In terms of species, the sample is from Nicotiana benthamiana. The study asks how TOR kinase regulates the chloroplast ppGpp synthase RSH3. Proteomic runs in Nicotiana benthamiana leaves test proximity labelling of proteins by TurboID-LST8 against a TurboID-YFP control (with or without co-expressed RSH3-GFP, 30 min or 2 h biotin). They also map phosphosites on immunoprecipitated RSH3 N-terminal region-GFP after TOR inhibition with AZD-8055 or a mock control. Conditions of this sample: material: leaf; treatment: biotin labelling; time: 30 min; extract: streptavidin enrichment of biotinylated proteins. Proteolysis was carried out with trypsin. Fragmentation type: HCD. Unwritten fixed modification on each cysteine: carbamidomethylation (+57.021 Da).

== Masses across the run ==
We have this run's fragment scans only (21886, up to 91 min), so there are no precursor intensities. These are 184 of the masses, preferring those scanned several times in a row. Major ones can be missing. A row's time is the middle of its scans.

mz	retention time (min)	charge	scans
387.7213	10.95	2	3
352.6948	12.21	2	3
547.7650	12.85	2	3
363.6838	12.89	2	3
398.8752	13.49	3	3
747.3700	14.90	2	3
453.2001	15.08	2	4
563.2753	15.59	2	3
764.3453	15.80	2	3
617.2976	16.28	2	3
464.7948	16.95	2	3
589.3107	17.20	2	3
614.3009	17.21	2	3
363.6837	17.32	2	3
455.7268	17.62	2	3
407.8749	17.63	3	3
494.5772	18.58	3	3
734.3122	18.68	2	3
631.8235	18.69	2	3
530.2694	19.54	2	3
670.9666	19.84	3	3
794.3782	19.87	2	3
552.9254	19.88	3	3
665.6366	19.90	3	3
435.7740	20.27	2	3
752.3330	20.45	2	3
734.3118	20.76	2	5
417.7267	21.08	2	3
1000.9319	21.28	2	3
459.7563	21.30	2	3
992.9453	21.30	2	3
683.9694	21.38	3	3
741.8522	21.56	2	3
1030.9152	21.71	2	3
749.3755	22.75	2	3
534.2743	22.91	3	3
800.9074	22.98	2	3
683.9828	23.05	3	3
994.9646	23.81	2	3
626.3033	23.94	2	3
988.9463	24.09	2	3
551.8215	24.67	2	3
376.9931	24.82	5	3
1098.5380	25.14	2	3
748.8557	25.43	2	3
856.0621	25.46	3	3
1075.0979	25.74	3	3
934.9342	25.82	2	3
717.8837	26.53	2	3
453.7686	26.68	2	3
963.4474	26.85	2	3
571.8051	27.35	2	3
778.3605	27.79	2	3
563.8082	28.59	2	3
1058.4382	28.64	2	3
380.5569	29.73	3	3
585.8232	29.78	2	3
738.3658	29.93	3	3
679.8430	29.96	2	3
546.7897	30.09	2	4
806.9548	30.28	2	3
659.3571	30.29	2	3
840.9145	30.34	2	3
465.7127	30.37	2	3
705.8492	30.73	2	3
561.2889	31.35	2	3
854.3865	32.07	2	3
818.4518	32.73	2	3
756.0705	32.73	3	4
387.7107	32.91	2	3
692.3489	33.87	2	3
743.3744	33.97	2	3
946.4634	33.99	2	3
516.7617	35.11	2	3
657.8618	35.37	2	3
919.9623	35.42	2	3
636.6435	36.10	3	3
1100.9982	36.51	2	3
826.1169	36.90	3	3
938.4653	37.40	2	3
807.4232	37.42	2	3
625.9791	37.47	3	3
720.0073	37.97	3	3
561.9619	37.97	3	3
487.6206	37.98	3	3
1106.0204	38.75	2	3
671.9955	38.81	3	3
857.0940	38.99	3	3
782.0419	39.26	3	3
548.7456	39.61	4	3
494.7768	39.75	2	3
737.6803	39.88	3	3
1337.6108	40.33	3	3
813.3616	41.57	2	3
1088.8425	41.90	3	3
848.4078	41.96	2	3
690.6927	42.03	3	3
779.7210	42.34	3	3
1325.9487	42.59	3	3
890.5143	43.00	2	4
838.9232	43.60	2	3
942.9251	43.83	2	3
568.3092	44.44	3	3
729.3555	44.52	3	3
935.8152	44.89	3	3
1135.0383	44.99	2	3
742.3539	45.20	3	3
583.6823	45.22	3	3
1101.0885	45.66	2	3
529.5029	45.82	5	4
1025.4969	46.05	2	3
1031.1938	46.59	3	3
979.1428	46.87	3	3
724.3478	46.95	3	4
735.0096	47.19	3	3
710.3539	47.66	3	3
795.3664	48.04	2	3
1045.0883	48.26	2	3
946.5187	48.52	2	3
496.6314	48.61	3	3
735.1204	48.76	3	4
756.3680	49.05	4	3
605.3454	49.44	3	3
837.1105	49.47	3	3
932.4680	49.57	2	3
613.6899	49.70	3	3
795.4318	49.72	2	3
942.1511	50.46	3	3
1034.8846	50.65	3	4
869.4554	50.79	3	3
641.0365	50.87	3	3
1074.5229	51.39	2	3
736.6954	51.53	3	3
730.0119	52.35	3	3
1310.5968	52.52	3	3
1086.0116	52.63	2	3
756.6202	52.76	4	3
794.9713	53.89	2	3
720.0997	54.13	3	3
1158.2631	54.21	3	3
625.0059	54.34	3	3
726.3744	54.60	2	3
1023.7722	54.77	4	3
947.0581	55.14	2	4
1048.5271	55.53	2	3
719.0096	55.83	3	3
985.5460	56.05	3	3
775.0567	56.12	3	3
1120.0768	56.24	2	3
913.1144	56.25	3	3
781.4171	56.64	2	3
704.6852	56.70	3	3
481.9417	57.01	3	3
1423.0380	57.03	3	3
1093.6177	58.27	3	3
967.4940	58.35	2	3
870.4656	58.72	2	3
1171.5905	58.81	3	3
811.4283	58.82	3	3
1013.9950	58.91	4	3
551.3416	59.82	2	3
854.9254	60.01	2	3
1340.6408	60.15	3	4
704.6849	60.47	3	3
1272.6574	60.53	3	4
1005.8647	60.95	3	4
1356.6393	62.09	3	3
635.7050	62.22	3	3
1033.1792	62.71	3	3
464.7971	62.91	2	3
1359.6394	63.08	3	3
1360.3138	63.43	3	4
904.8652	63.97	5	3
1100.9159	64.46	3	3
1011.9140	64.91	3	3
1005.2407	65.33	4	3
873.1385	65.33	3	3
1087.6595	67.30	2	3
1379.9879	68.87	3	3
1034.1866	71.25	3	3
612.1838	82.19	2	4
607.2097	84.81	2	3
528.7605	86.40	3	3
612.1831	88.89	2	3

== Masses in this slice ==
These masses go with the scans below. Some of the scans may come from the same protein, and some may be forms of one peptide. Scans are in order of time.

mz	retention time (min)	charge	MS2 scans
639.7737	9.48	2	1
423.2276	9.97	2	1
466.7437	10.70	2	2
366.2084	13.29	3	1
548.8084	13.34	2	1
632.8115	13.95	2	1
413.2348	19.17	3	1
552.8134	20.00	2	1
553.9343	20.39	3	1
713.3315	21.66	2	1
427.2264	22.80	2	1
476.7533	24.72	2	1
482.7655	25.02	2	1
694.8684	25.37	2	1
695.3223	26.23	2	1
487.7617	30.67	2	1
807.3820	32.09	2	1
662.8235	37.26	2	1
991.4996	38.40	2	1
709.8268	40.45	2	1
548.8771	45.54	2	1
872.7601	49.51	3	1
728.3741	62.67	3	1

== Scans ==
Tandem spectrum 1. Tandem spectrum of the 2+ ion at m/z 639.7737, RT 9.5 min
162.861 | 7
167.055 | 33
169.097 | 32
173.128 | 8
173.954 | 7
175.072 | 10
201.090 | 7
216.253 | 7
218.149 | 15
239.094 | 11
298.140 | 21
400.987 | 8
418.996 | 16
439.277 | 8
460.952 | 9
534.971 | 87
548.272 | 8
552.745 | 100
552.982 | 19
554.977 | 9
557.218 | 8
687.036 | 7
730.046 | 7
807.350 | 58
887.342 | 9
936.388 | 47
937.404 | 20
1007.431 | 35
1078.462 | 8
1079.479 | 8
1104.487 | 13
Fragment ions:
552.745	y12^2
807.350	y9
936.388	y10
1007.431	y11
169.097	int. PA
298.140	int. PAE
218.149	y2
1104.487	y12
175.072	b2
557.218	int. PAEGSD
548.272	y6
201.090	int. AE
Likeliest peptide: SSPAEGSDSAGDAK, fairly confident

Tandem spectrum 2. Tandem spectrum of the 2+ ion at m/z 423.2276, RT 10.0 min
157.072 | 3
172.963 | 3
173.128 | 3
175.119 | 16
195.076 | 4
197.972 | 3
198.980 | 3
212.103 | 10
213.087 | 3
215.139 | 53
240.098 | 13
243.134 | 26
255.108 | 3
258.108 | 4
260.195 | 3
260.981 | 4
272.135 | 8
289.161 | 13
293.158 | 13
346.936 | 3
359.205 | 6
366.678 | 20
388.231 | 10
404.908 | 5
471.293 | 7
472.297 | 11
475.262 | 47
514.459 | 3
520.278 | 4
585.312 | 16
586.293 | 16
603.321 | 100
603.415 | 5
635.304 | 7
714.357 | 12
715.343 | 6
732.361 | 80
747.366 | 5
Fragment ions:
603.321	y5
732.361	y6
215.139	a2
475.262	y4
243.134	b2
586.293	y5-17
585.312	y5-18
175.119	y1
293.158	y5-18^2
240.098	int. EQ-18
289.161	y2
714.357	y6-18
388.231	y3
272.135	y2-17
715.343	y6-17
258.108	int. EQ
Likeliest peptide: IEQSVNR, confident

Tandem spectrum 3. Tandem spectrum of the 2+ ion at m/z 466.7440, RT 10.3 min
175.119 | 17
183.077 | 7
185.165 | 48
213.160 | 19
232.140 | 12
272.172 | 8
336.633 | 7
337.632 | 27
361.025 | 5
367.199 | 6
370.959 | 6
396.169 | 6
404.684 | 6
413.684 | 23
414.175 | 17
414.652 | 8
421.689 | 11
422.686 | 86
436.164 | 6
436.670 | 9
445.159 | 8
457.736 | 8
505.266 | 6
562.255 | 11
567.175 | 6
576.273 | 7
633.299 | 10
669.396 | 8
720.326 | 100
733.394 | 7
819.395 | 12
Fragment ions:
720.326	y7
185.165	a2
213.160	b2
175.119	y1
819.395	y8
232.140	y2
562.255	y5
633.299	y6
457.736	precursor-18^2
Likeliest peptide: IVSASQDGR, confident

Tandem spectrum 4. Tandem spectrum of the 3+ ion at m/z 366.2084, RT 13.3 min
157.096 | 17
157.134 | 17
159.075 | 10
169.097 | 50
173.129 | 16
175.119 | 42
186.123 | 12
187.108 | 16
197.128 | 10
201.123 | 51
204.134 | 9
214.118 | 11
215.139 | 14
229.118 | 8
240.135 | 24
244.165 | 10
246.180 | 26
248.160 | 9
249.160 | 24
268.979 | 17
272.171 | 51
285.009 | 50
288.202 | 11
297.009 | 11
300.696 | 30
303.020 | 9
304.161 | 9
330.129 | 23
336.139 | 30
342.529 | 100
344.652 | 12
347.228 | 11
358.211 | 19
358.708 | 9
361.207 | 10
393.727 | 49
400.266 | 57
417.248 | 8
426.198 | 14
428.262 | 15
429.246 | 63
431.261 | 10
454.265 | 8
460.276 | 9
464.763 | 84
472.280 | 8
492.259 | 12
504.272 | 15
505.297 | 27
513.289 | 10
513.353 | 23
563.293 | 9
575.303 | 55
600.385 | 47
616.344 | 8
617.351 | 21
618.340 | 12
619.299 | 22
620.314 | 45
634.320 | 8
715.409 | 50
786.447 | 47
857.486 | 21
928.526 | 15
Fragment ions:
342.529	y10^3
464.763	y9^2
429.246	y8^2
400.266	y3
272.171	y2
201.123	int. SI
169.097	b2
715.409	y6
393.727	y7^2
786.447	y7
600.385	y5
175.119	y1
300.696	y5^2
240.135	b3
513.353	y4
857.486	y8
358.211	y6^2
173.129	int. SI-28
928.526	y9
426.198	int. PAAAD
214.118	int. AAA
513.289	y10^2
Likeliest peptide: APAAADSIKPR, confident

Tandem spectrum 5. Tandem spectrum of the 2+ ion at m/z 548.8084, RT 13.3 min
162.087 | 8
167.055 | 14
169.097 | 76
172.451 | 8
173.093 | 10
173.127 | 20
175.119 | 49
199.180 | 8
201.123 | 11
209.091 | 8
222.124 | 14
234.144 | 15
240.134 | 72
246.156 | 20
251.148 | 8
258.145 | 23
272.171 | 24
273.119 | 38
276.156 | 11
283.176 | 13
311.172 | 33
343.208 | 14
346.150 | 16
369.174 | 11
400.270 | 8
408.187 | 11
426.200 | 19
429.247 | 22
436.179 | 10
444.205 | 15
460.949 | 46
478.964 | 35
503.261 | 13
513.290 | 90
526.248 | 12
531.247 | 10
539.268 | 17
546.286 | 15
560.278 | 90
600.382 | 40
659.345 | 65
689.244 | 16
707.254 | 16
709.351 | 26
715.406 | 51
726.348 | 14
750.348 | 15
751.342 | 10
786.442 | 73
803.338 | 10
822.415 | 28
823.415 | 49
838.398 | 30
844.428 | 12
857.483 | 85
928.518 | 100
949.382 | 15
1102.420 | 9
The same neutral mass as scan 4, at another charge and at about the same time. Shared peaks include scan 4's y3, y5, y6, y7, y8, y8^2, y9 and y10^2.
Fragment ions:
928.518	y9
513.290	y10^2
857.483	y8
169.097	b2
786.442	y7
240.134	b3
715.406	y6
175.119	y1
600.382	y5
311.172	b4
272.171	y2
429.247	y8^2
173.127	int. SI-28
426.200	int. PAAAD
222.124	b3-18
283.176	a4
201.123	int. SI
400.270	y3
Likeliest peptide: APAAADSIKPR, confident

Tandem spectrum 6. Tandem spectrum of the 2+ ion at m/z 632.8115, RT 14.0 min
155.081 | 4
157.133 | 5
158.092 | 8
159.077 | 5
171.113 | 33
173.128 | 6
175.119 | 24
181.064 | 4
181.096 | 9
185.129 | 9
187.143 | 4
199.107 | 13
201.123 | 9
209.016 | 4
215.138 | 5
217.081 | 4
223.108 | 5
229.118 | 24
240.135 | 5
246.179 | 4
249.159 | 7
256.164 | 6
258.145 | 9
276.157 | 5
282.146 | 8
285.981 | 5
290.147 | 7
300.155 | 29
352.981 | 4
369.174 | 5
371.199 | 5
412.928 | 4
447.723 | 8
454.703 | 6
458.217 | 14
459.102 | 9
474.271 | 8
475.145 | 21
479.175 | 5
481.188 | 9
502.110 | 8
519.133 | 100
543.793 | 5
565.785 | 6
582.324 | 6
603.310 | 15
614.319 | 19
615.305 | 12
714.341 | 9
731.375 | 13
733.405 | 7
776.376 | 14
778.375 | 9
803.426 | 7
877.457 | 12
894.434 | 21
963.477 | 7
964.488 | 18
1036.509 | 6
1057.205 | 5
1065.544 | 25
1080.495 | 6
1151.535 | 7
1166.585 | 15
Fragment ions:
300.155	b3
229.118	b2
894.434	y7
603.310	y5
731.375	y6
258.145	y2-17
201.123	a2
714.341	y6-17
447.723	y7^2
474.271	y4
282.146	b3-18
1151.535	y10
1036.509	y9
371.199	b4
Likeliest peptide: LDAAYQEAQQK, confident

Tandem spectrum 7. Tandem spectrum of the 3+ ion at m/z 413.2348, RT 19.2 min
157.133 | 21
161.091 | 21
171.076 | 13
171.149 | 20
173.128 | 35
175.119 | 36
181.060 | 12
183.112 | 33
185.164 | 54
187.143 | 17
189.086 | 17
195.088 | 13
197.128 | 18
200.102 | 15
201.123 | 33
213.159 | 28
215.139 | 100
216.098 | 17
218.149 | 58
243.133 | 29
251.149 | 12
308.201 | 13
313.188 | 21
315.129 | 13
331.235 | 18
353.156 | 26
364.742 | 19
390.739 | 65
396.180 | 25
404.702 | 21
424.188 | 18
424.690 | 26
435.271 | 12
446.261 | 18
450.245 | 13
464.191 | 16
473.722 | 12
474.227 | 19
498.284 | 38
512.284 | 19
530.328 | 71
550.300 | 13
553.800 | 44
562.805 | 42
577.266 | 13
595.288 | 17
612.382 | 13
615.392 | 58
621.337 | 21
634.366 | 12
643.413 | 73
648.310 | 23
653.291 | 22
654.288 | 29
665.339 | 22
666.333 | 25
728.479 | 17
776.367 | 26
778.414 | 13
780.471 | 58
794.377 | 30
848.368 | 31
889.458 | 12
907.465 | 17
Fragment ions:
215.139	a2
643.413	y6
530.328	y5
390.739	y7^2
780.471	y7
218.149	y2
553.800	y10-18^2
562.805	y10^2
498.284	y9^2
201.123	y2-17
243.133	b2
353.156	int. SQH
313.188	int. LAQ
331.235	y3
907.465	b8
595.288	b5
216.098	int. SQ
200.102	int. AQ
577.266	b5-18
450.245	int. QHLA
889.458	b8-18
251.149	int. HL
Likeliest peptide: LESQHLAQIAK, confident

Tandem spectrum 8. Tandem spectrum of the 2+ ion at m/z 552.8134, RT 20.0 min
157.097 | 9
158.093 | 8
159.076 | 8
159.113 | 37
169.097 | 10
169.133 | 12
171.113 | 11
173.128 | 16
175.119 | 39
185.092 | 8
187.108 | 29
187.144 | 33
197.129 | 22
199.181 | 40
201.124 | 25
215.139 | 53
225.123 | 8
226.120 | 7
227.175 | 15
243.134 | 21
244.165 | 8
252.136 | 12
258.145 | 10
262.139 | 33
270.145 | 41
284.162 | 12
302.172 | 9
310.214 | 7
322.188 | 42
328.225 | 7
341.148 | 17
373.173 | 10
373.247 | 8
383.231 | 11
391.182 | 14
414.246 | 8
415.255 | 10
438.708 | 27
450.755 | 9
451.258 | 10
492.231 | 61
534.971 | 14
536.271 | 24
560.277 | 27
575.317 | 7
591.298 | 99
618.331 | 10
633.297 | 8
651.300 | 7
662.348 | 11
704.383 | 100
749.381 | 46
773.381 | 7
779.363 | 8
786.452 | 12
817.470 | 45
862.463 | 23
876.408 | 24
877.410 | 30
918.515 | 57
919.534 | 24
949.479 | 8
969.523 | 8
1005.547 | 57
Fragment ions:
704.383	y6
591.298	y5
492.231	y4
918.515	y8
1005.547	y9
215.139	int. TL
817.470	y7
270.145	b3-18
199.181	int. LI-28
159.113	a2
262.139	y2
187.144	int. TL-28
187.108	b2
201.124	int. VT
197.129	int. TL-18
173.128	int. VT-28
227.175	int. LI
391.182	y3
284.162	int. STL-18
383.231	b4-18
169.097	b2-18
415.255	int. STLI
451.258	y8-18^2 isotope
373.173	y3-18
302.172	int. STL
450.755	y8-18^2
310.214	int. TLI-18
328.225	int. TLI
Likeliest peptide: VSTLIVTEDK, confident

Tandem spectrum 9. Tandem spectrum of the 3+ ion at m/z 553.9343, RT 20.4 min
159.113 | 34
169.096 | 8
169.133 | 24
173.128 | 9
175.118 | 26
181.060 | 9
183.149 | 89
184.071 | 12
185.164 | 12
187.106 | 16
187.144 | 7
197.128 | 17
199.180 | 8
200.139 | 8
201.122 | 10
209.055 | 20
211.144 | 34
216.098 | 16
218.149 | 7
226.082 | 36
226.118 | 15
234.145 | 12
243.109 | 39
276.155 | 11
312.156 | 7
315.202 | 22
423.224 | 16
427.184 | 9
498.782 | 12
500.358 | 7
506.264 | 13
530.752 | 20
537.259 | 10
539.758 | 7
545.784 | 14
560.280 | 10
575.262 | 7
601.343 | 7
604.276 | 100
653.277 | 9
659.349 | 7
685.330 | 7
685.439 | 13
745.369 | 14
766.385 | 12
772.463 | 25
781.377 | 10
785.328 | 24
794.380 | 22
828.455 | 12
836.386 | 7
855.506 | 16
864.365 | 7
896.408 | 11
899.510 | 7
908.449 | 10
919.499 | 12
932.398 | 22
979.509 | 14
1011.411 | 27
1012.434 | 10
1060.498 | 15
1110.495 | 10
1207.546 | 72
Fragment ions:
604.276	y10^2
1207.546	y10
243.109	b2
226.082	b2-17
423.224	y3
276.155	y2
781.377	y6
1110.495	y9
427.184	int. PVDD
653.277	y5
312.156	int. PVD
Likeliest peptide: NQPIPVDDKDDFKE, confident

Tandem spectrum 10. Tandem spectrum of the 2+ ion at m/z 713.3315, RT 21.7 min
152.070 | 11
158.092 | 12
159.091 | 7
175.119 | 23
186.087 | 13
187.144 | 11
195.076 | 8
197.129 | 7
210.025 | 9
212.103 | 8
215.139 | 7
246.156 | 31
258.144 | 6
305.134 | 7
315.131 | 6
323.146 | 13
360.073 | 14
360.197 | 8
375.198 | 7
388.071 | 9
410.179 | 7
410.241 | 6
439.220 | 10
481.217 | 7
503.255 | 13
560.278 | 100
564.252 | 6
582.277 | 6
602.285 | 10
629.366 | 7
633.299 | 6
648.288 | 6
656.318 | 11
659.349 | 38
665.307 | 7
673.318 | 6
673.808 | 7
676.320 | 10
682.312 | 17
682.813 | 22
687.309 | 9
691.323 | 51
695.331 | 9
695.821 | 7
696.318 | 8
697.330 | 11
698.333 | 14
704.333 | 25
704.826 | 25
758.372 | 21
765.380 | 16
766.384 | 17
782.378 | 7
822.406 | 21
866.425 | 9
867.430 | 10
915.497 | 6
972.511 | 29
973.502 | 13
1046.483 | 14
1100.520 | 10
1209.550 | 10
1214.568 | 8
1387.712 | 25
Fragment ions:
704.826	precursor-17^2
704.333	precursor-18^2
758.372	y6
656.318	y11^2
439.220	y3
1100.520	y9
602.285	y4
212.103	b2
1214.568	y10
195.076	b2-17
258.144	y2-18
Likeliest peptide: NPNDNIGVYYEK, fairly confident

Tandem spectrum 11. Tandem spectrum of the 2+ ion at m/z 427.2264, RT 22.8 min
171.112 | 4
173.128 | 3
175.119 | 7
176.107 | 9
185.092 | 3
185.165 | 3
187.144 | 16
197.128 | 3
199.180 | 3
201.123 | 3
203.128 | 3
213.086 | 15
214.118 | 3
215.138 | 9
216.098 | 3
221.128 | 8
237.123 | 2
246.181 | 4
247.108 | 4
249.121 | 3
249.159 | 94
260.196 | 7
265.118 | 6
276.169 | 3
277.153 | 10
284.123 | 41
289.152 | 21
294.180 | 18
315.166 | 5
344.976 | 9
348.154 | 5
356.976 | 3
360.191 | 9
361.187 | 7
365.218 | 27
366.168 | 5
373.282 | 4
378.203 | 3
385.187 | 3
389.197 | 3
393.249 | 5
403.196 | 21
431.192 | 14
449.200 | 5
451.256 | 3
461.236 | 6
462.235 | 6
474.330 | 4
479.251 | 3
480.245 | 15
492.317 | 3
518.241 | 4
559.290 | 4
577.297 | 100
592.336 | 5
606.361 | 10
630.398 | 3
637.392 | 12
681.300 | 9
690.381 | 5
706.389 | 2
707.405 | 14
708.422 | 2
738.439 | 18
Fragment ions:
577.297	y5
249.159	a2
284.123	int. PDA
365.218	y3
289.152	y5^2
294.180	y2
480.245	y4
213.086	int. PD
431.192	int. PDAF
277.153	b2
462.235	y4-18
690.381	y6
559.290	y5-18
276.169	y2-18
185.092	int. PD-28
Likeliest peptide: YLPDAFK, confident

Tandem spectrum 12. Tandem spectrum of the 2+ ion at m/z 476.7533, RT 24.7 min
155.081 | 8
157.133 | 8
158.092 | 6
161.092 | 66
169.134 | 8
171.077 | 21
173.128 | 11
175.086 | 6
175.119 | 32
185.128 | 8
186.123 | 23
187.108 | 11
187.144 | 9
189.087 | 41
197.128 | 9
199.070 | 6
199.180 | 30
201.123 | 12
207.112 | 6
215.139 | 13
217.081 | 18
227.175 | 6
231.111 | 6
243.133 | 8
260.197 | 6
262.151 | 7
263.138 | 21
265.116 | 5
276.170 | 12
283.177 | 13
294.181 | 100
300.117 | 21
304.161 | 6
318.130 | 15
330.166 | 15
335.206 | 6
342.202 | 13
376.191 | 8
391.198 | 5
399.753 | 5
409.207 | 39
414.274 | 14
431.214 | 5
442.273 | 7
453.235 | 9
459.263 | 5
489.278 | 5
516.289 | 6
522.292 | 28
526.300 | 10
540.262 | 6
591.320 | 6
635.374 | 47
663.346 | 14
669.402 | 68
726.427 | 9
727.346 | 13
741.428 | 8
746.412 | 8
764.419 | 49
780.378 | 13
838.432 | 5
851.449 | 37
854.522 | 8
Fragment ions:
294.181	y2
161.092	a2
764.419	y6
635.374	y5
189.087	b2
409.207	y3
851.449	y7
199.180	int. LI-28
522.292	y4
300.117	b3-18
171.077	b2-18
217.081	int. SE
318.130	b3
330.166	int. SEL
215.139	int. EL-28
342.202	int. LID
276.170	y2-18
243.133	int. EL
746.412	y6-18
227.175	int. LI
199.070	int. SE-18
431.214	b4
391.198	y3-18
Likeliest peptide: TSELIDFK, confident

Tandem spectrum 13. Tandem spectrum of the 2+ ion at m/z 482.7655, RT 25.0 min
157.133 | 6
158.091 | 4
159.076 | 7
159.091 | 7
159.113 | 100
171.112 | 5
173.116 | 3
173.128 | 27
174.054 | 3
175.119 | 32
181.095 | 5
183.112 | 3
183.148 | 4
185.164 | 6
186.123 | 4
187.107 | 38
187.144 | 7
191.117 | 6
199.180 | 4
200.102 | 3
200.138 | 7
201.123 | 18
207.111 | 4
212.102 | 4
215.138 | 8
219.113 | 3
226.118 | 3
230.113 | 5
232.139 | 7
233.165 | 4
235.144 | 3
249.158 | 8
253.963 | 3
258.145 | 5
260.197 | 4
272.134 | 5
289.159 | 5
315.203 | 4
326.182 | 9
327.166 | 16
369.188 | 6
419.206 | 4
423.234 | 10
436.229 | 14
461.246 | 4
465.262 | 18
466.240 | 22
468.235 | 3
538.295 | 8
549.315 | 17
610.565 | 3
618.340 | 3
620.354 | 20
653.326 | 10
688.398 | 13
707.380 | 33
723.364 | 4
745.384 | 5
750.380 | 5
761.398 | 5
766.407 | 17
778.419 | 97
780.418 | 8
Fragment ions:
159.113	a2
778.419	y7
187.107	b2
707.380	y6
175.119	y1
620.354	y5
549.315	y4
327.166	b4-18
436.229	y3
159.076	int. AS
258.145	b3
761.398	y7-17
171.112	int. VA
289.159	y2
272.134	y2-17
230.113	int. ASA
158.091	y1-17
212.102	int. ASA-18
419.206	y3-17
Likeliest peptide: SVASAIFNR, confident

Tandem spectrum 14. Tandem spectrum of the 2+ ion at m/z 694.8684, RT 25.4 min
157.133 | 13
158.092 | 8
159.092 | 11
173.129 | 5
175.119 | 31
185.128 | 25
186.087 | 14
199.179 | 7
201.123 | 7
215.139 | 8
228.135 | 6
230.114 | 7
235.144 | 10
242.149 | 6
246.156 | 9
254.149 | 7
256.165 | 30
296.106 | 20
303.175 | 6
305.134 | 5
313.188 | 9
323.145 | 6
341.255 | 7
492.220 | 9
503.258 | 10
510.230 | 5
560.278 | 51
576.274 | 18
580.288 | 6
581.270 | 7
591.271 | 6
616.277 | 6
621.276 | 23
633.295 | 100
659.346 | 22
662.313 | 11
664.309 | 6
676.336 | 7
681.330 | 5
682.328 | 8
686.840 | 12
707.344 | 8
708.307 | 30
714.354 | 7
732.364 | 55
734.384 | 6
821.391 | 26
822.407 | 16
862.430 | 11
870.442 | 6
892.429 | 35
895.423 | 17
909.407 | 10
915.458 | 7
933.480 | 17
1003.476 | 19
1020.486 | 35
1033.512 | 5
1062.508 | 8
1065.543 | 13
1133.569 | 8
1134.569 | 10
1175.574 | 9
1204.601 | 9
Fragment ions:
1020.486	y10
892.429	y9
175.119	y1
256.165	b3
708.307	y7
821.391	y8
185.128	b2
621.276	y6
157.133	a2
1134.569	y11 isotope
313.188	int. AIQ
1204.601	y12
1133.569	y11
158.092	y1-17
230.114	int. TGA
Likeliest peptide: IAAIQALSGTGACR, confident
Likely co-fragmented peptide: QSLEASLAETEGR/2 at m/z 695.84, with y5 591.271, y6 662.313, y8 862.430, y10 1062.508

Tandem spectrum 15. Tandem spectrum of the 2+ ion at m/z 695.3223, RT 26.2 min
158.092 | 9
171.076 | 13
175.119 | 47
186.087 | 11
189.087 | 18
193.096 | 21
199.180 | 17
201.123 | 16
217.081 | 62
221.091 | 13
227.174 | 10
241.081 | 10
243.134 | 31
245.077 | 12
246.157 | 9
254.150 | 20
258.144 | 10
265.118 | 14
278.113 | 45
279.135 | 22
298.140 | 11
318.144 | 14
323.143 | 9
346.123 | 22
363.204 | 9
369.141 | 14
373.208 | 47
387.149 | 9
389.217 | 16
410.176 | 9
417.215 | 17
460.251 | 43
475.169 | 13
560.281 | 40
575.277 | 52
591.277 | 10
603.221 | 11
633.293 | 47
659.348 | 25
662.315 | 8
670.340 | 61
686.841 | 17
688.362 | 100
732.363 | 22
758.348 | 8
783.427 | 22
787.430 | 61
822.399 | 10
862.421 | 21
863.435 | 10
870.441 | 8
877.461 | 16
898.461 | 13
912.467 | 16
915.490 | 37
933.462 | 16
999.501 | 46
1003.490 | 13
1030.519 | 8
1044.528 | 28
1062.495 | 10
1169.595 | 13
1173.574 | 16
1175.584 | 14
Fragment ions:
688.362	y6
217.081	b2
787.430	y7
575.277	y5
175.119	y1
460.251	y4
915.490	y8
1044.528	y9
346.123	b3
189.087	a2
1173.574	y10
369.141	int. EEQ-18
475.169	b4
898.461	y8-17
245.077	int. DE
603.221	b5
158.092	y1-17
387.149	int. EEQ
Likeliest peptide: TDEEQVIDGLDR, fairly confident

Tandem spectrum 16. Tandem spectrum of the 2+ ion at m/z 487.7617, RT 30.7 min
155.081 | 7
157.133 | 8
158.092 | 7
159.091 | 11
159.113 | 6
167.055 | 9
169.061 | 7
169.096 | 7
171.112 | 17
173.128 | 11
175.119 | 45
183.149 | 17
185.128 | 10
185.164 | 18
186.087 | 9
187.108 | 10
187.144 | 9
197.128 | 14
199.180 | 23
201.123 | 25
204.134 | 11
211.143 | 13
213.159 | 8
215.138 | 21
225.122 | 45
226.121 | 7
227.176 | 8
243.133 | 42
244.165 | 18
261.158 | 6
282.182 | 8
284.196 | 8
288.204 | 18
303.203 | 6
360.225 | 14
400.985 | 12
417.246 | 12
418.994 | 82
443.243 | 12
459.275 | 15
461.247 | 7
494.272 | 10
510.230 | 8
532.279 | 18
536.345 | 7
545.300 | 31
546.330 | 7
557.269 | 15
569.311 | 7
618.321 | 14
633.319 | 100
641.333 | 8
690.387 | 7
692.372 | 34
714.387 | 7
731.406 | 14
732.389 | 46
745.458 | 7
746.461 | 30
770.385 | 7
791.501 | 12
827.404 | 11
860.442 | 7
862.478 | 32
Fragment ions:
633.319	y5
732.389	y6
225.122	b2-18
175.119	y1
243.133	b2
215.138	a2
532.279	y4
288.204	y2
417.246	y3
158.092	y1-17
714.387	y6-18
Likeliest peptide: [Acetyl]-SLVTDEIR, confident

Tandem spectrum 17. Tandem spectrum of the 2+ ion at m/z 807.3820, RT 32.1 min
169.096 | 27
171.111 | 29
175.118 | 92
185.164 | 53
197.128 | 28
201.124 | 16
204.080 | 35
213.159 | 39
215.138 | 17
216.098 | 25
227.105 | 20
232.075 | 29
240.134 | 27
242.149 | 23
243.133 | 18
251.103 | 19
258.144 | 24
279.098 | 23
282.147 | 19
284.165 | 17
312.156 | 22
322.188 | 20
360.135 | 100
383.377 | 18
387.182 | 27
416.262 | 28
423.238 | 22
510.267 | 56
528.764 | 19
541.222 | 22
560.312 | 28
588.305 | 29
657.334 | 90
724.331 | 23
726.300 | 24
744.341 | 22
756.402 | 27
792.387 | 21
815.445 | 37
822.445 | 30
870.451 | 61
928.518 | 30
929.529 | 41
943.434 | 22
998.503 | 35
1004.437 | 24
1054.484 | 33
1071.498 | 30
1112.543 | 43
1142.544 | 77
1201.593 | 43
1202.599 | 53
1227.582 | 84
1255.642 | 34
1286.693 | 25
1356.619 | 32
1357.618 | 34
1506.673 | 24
Fragment ions:
175.118	y1
657.334	y5
1227.582	y10
870.451	y7
510.267	y4
1112.543	y9
998.503	y8
1357.618	y11 isotope
1356.619	y11
240.134	b3-18
387.182	b4
756.402	y6
258.144	b3
726.300	b7-18
423.238	y3
322.188	y2
Likeliest peptide: SGIEDNQNVFSTFR, confident

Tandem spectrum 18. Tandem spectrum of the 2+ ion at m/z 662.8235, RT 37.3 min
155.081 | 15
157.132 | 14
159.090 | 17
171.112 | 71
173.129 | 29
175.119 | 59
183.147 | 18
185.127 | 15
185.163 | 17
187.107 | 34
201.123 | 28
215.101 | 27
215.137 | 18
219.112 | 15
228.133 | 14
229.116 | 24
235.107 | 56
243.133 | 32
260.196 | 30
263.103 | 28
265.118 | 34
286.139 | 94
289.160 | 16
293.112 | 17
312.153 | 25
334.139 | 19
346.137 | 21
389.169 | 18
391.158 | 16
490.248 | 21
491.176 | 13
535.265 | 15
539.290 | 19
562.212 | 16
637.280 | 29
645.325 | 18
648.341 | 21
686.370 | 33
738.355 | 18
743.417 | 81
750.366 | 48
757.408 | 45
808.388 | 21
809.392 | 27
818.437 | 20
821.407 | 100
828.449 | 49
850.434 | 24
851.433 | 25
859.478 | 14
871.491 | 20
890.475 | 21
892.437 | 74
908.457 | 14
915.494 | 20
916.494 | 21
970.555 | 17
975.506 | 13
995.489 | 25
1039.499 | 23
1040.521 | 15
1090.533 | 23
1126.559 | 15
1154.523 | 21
Fragment ions:
821.407	y7
286.139	b3
892.437	y8
171.112	b2
750.366	y6
757.408	y7-64
686.370	y6-64
260.196	y2
637.280	y5
1090.533	y10-64
1039.499	y9
490.248	y4
1154.523	y10
334.139	int. DFA
491.176	int. LM[Oxidation]DD
975.506	y9-64
Likeliest peptide: GLDFAALM[Oxidation]DDIK, confident

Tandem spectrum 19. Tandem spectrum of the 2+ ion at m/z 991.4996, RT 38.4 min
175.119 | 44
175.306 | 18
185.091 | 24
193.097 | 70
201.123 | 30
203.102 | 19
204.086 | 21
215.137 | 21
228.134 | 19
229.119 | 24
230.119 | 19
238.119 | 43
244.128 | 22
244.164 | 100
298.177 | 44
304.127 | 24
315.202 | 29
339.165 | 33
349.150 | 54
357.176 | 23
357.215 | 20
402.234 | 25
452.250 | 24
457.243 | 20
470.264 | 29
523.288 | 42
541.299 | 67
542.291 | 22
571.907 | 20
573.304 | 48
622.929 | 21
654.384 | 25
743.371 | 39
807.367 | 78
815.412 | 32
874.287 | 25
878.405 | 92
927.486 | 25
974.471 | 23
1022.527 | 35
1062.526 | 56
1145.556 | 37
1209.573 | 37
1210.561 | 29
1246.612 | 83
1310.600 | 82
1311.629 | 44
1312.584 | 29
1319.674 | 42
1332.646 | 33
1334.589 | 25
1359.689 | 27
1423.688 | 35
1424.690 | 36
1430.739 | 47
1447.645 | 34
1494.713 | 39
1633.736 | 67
Fragment ions:
244.164	y2
878.405	y9
1246.612	y13-64
1310.600	y13
807.367	y8
541.299	b6-18
1062.526	y11
573.304	y6
298.177	b3-18
1494.713	y15
743.371	y8-64
1145.556	y12-64
1209.573	y12
1424.690	y14 isotope
1423.688	y14
470.264	b5-18
315.202	y3
1359.689	y14-64
654.384	b7-18
402.234	y4
927.486	y10-64
185.091	b2-18
974.471	y10-17
244.128	int. TAA
357.215	int. LTAA
203.102	b2
Likeliest peptide: TTLTAALTM[Oxidation]ALASM[Oxidation]GNSAPK, confident

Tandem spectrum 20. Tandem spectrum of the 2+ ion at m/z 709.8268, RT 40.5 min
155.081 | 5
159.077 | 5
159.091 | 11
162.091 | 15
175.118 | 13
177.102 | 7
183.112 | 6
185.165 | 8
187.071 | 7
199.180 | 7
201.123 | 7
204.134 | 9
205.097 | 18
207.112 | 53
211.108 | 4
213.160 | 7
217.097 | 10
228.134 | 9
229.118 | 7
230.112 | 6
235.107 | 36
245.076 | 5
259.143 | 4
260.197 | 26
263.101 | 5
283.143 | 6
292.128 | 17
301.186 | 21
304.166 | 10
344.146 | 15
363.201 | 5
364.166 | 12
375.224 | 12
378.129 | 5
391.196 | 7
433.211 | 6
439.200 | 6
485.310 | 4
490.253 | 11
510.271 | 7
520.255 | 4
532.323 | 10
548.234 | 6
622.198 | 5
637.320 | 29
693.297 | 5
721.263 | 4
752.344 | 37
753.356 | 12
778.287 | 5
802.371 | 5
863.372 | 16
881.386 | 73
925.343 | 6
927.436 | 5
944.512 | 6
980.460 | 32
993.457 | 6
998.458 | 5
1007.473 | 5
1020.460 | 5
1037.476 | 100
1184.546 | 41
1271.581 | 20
Fragment ions:
1037.476	y9
881.386	y7
207.112	a2
1184.546	y10
752.344	y6
235.107	b2
980.460	y8
637.320	y5
260.197	y2
1271.581	y11
205.097	int. FG
292.128	int. SFG
863.372	y7-18
344.146	int. VED
364.166	b3-18
375.224	y3
490.253	y4
217.097	b2-18
304.166	int. FGV
201.123	int. VE-28
391.196	int. SFGV
229.118	int. VE
177.102	int. FG-28
439.200	b4
433.211	int. FGVE
245.076	int. ED
378.129	int. DFD
263.101	int. DF
1020.460	y9-17
211.108	int. VE-18
520.255	b5-18
Likeliest peptide: FSFGVEDFDDLK, confident

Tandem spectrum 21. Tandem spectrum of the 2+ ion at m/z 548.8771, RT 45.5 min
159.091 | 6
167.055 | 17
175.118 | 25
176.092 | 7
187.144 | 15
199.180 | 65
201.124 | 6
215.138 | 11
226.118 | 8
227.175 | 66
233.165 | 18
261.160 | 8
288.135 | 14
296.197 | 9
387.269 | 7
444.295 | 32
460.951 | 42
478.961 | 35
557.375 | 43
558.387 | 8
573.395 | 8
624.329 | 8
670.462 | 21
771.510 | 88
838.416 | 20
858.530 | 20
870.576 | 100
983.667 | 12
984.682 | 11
Fragment ions:
870.576	y8
771.510	y7
227.175	b2
199.180	a2
557.375	y5
444.295	y4
175.118	y1
670.462	y6
187.144	int. TL-28
983.667	y9
215.138	int. TL
387.269	y3
201.124	int. VT
Likeliest peptide: ILVTLLGVLR, confident

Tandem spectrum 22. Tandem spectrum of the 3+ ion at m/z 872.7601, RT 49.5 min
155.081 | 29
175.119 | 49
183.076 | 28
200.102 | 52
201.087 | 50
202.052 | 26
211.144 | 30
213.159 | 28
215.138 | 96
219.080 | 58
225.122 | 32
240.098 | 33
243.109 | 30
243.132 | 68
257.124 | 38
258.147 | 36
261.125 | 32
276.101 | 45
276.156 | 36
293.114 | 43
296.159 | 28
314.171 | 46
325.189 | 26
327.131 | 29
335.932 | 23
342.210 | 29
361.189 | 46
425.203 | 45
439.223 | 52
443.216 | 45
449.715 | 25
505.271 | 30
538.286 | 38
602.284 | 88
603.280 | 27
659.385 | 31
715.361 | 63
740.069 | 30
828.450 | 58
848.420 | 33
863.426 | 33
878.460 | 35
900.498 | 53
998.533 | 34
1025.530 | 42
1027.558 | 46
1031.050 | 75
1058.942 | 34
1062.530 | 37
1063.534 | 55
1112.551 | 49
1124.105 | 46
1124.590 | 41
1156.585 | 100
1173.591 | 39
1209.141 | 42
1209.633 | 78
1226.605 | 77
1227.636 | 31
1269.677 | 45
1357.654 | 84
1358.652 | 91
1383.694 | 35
Fragment ions:
1156.585	y9
215.138	a2
602.284	y4
243.132	b2
715.361	y5
828.450	y6
439.223	y3
1027.558	y8
314.171	b3
425.203	b4-18
1269.677	y10
443.216	b4
538.286	b5-18
276.156	y2
258.147	y2-18
1383.694	y11
848.420	b7
225.122	b2-18
505.271	y8-18^2
296.159	b3-18
Likeliest peptide: EIAELYEQEQNLEQAIIYYEK, confident

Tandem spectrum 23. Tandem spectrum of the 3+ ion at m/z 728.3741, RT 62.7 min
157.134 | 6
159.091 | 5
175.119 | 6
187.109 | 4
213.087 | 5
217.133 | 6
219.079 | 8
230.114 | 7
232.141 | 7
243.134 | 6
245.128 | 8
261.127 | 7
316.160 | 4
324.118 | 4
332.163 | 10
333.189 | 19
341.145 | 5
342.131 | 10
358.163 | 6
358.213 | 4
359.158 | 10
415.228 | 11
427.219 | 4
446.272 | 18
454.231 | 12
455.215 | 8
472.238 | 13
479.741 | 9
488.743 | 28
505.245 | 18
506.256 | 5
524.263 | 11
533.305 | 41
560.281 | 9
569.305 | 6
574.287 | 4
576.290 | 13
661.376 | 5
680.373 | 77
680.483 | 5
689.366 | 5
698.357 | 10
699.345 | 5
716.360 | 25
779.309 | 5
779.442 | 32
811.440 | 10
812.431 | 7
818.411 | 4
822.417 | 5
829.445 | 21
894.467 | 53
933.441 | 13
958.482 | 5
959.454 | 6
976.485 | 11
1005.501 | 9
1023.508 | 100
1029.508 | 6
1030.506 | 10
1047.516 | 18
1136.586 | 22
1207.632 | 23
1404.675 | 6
Fragment ions:
1023.508	y9
680.373	y6
894.467	y8
533.305	y5
779.442	y7
716.360	b6
1207.632	y11
1136.586	y10
829.445	b7
333.189	y3
505.245	int. PFLM[Oxidation]
446.272	y4
1047.516	b9
472.238	b4
454.231	b4-18
976.485	b8
811.440	b7-18
698.357	b6-18
342.131	b3-17
359.158	b3
332.163	int. LM[Oxidation]A
1005.501	y9-18
219.079	int. M[Oxidation]A
455.215	b4-17
245.128	int. PF
230.114	b2
261.127	int. LM[Oxidation]
232.141	y2
243.134	int. EL
1404.675	b12
175.119	y1
358.163	int. IED
959.454	b8-17
217.133	int. PF-28
1029.508	b9-18
689.366	int. PFLM[Oxidation]AI
341.145	b3-18
213.087	b2-17
316.160	y3-17
358.213	int. LPF
Likeliest peptide: QTELPFLM[Oxidation]AIEDVFSITGR, confident

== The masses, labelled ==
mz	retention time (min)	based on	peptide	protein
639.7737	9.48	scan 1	SSPAEGSDSAGDAK	Triose phosphate/phosphate translocator, chloroplastic (A0A1U7YN51)
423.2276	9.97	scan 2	IEQSVNR	isoleucine--tRNA ligase (A0A1S3XHC9)
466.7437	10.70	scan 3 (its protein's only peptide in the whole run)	IVSASQDGR	Guanine nucleotide-binding protein subunit beta-1 (P93397) (rests on one peptide)
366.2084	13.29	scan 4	APAAADSIKPR	NbACAT1a
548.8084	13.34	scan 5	APAAADSIKPR	NbACAT1a
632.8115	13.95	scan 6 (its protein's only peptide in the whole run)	LDAAYQEAQQK	YTH domain-containing family protein (A0A1U7YKX5) (rests on one peptide)
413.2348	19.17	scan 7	LESQHLAQIAK	ATP synthase delta chain, chloroplastic (A0A1U7X2J7)
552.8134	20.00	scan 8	VSTLIVTEDK	Putative plasma membrane-associated cation-binding protein 1 (A0A286RNF4)
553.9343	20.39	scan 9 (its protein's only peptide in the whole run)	NQPIPVDDKDDFKE	Sodium/pyruvate cotransporter BASS2, chloroplastic (A0A1U7YEL9) (rests on one peptide)
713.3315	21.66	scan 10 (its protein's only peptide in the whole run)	NPNDNIGVYYEK	Protein YLS9-like (A0A1U7VVX1) (rests on one peptide)
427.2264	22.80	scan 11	YLPDAFK	Ketol-acid reductoisomerase (A0A1U7XXS5)
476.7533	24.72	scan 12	TSELIDFK	CGS1
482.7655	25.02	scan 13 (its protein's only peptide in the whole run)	SVASAIFNR	Pheophytinase, chloroplastic (A0A1U7XZ02) (rests on one peptide)
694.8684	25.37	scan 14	IAAIQALSGTGACR	Aspartate aminotransferase (A0A1U7YVS5)
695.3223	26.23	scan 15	TDEEQVIDGLDR	peptidylprolyl isomerase (A0A1U7YWK1)
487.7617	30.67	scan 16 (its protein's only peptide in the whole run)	[Acetyl]-SLVTDEIR	Uncharacterized protein LOC104228662 (A0A1U7WXS1) (rests on one peptide)
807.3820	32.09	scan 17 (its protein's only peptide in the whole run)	SGIEDNQNVFSTFR	CCR4-NOT transcription complex subunit 1 isoform X1 (A0A1U7WQH5) (rests on one peptide)
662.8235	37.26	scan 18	GLDFAALM[Oxidation]DDIK	Aspartate aminotransferase (A0A1U7YVS5)
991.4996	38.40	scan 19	TTLTAALTM[Oxidation]ALASM[Oxidation]GNSAPK	TUFA (or a close relative)
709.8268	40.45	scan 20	FSFGVEDFDDLK	CGS1
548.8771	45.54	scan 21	ILVTLLGVLR	NbACAT1a
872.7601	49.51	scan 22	EIAELYEQEQNLEQAIIYYEK	Alpha-soluble NSF attachment protein-like (A0A1U7X3E4)
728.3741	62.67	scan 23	QTELPFLM[Oxidation]AIEDVFSITGR	TUFA (or a close relative)

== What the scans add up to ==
- Scans 4, 5 and 21: 2 peptides of Acetoacetyl-coenzyme A thiolase (NbACAT1a, A0A0H5BGR5, Nicotiana benthamiana). These scans cover residues 2-12 and 369-378 of its 404 residues.
- Scans 12 and 20: 2 peptides of Cystathionine gamma-synthase 1, chloroplastic (CGS1, Q9ZPL5, Nicotiana tabacum). These scans cover residues 187-194 and 519-530 of its 540 residues.
- Scans 14 and 18: 2 peptides of Aspartate aminotransferase (LOC104248685, A0A1U7YVS5, Nicotiana sylvestris). These scans cover residues 119-132 and 180-191 of its 424 residues.
- Scans 19 and 23: 2 peptides of Elongation factor TuA, chloroplastic (TUFA, Q40450, Nicotiana sylvestris). These scans cover residues 95-114 and 285-303 of its 478 residues. Each could also come from a close relative.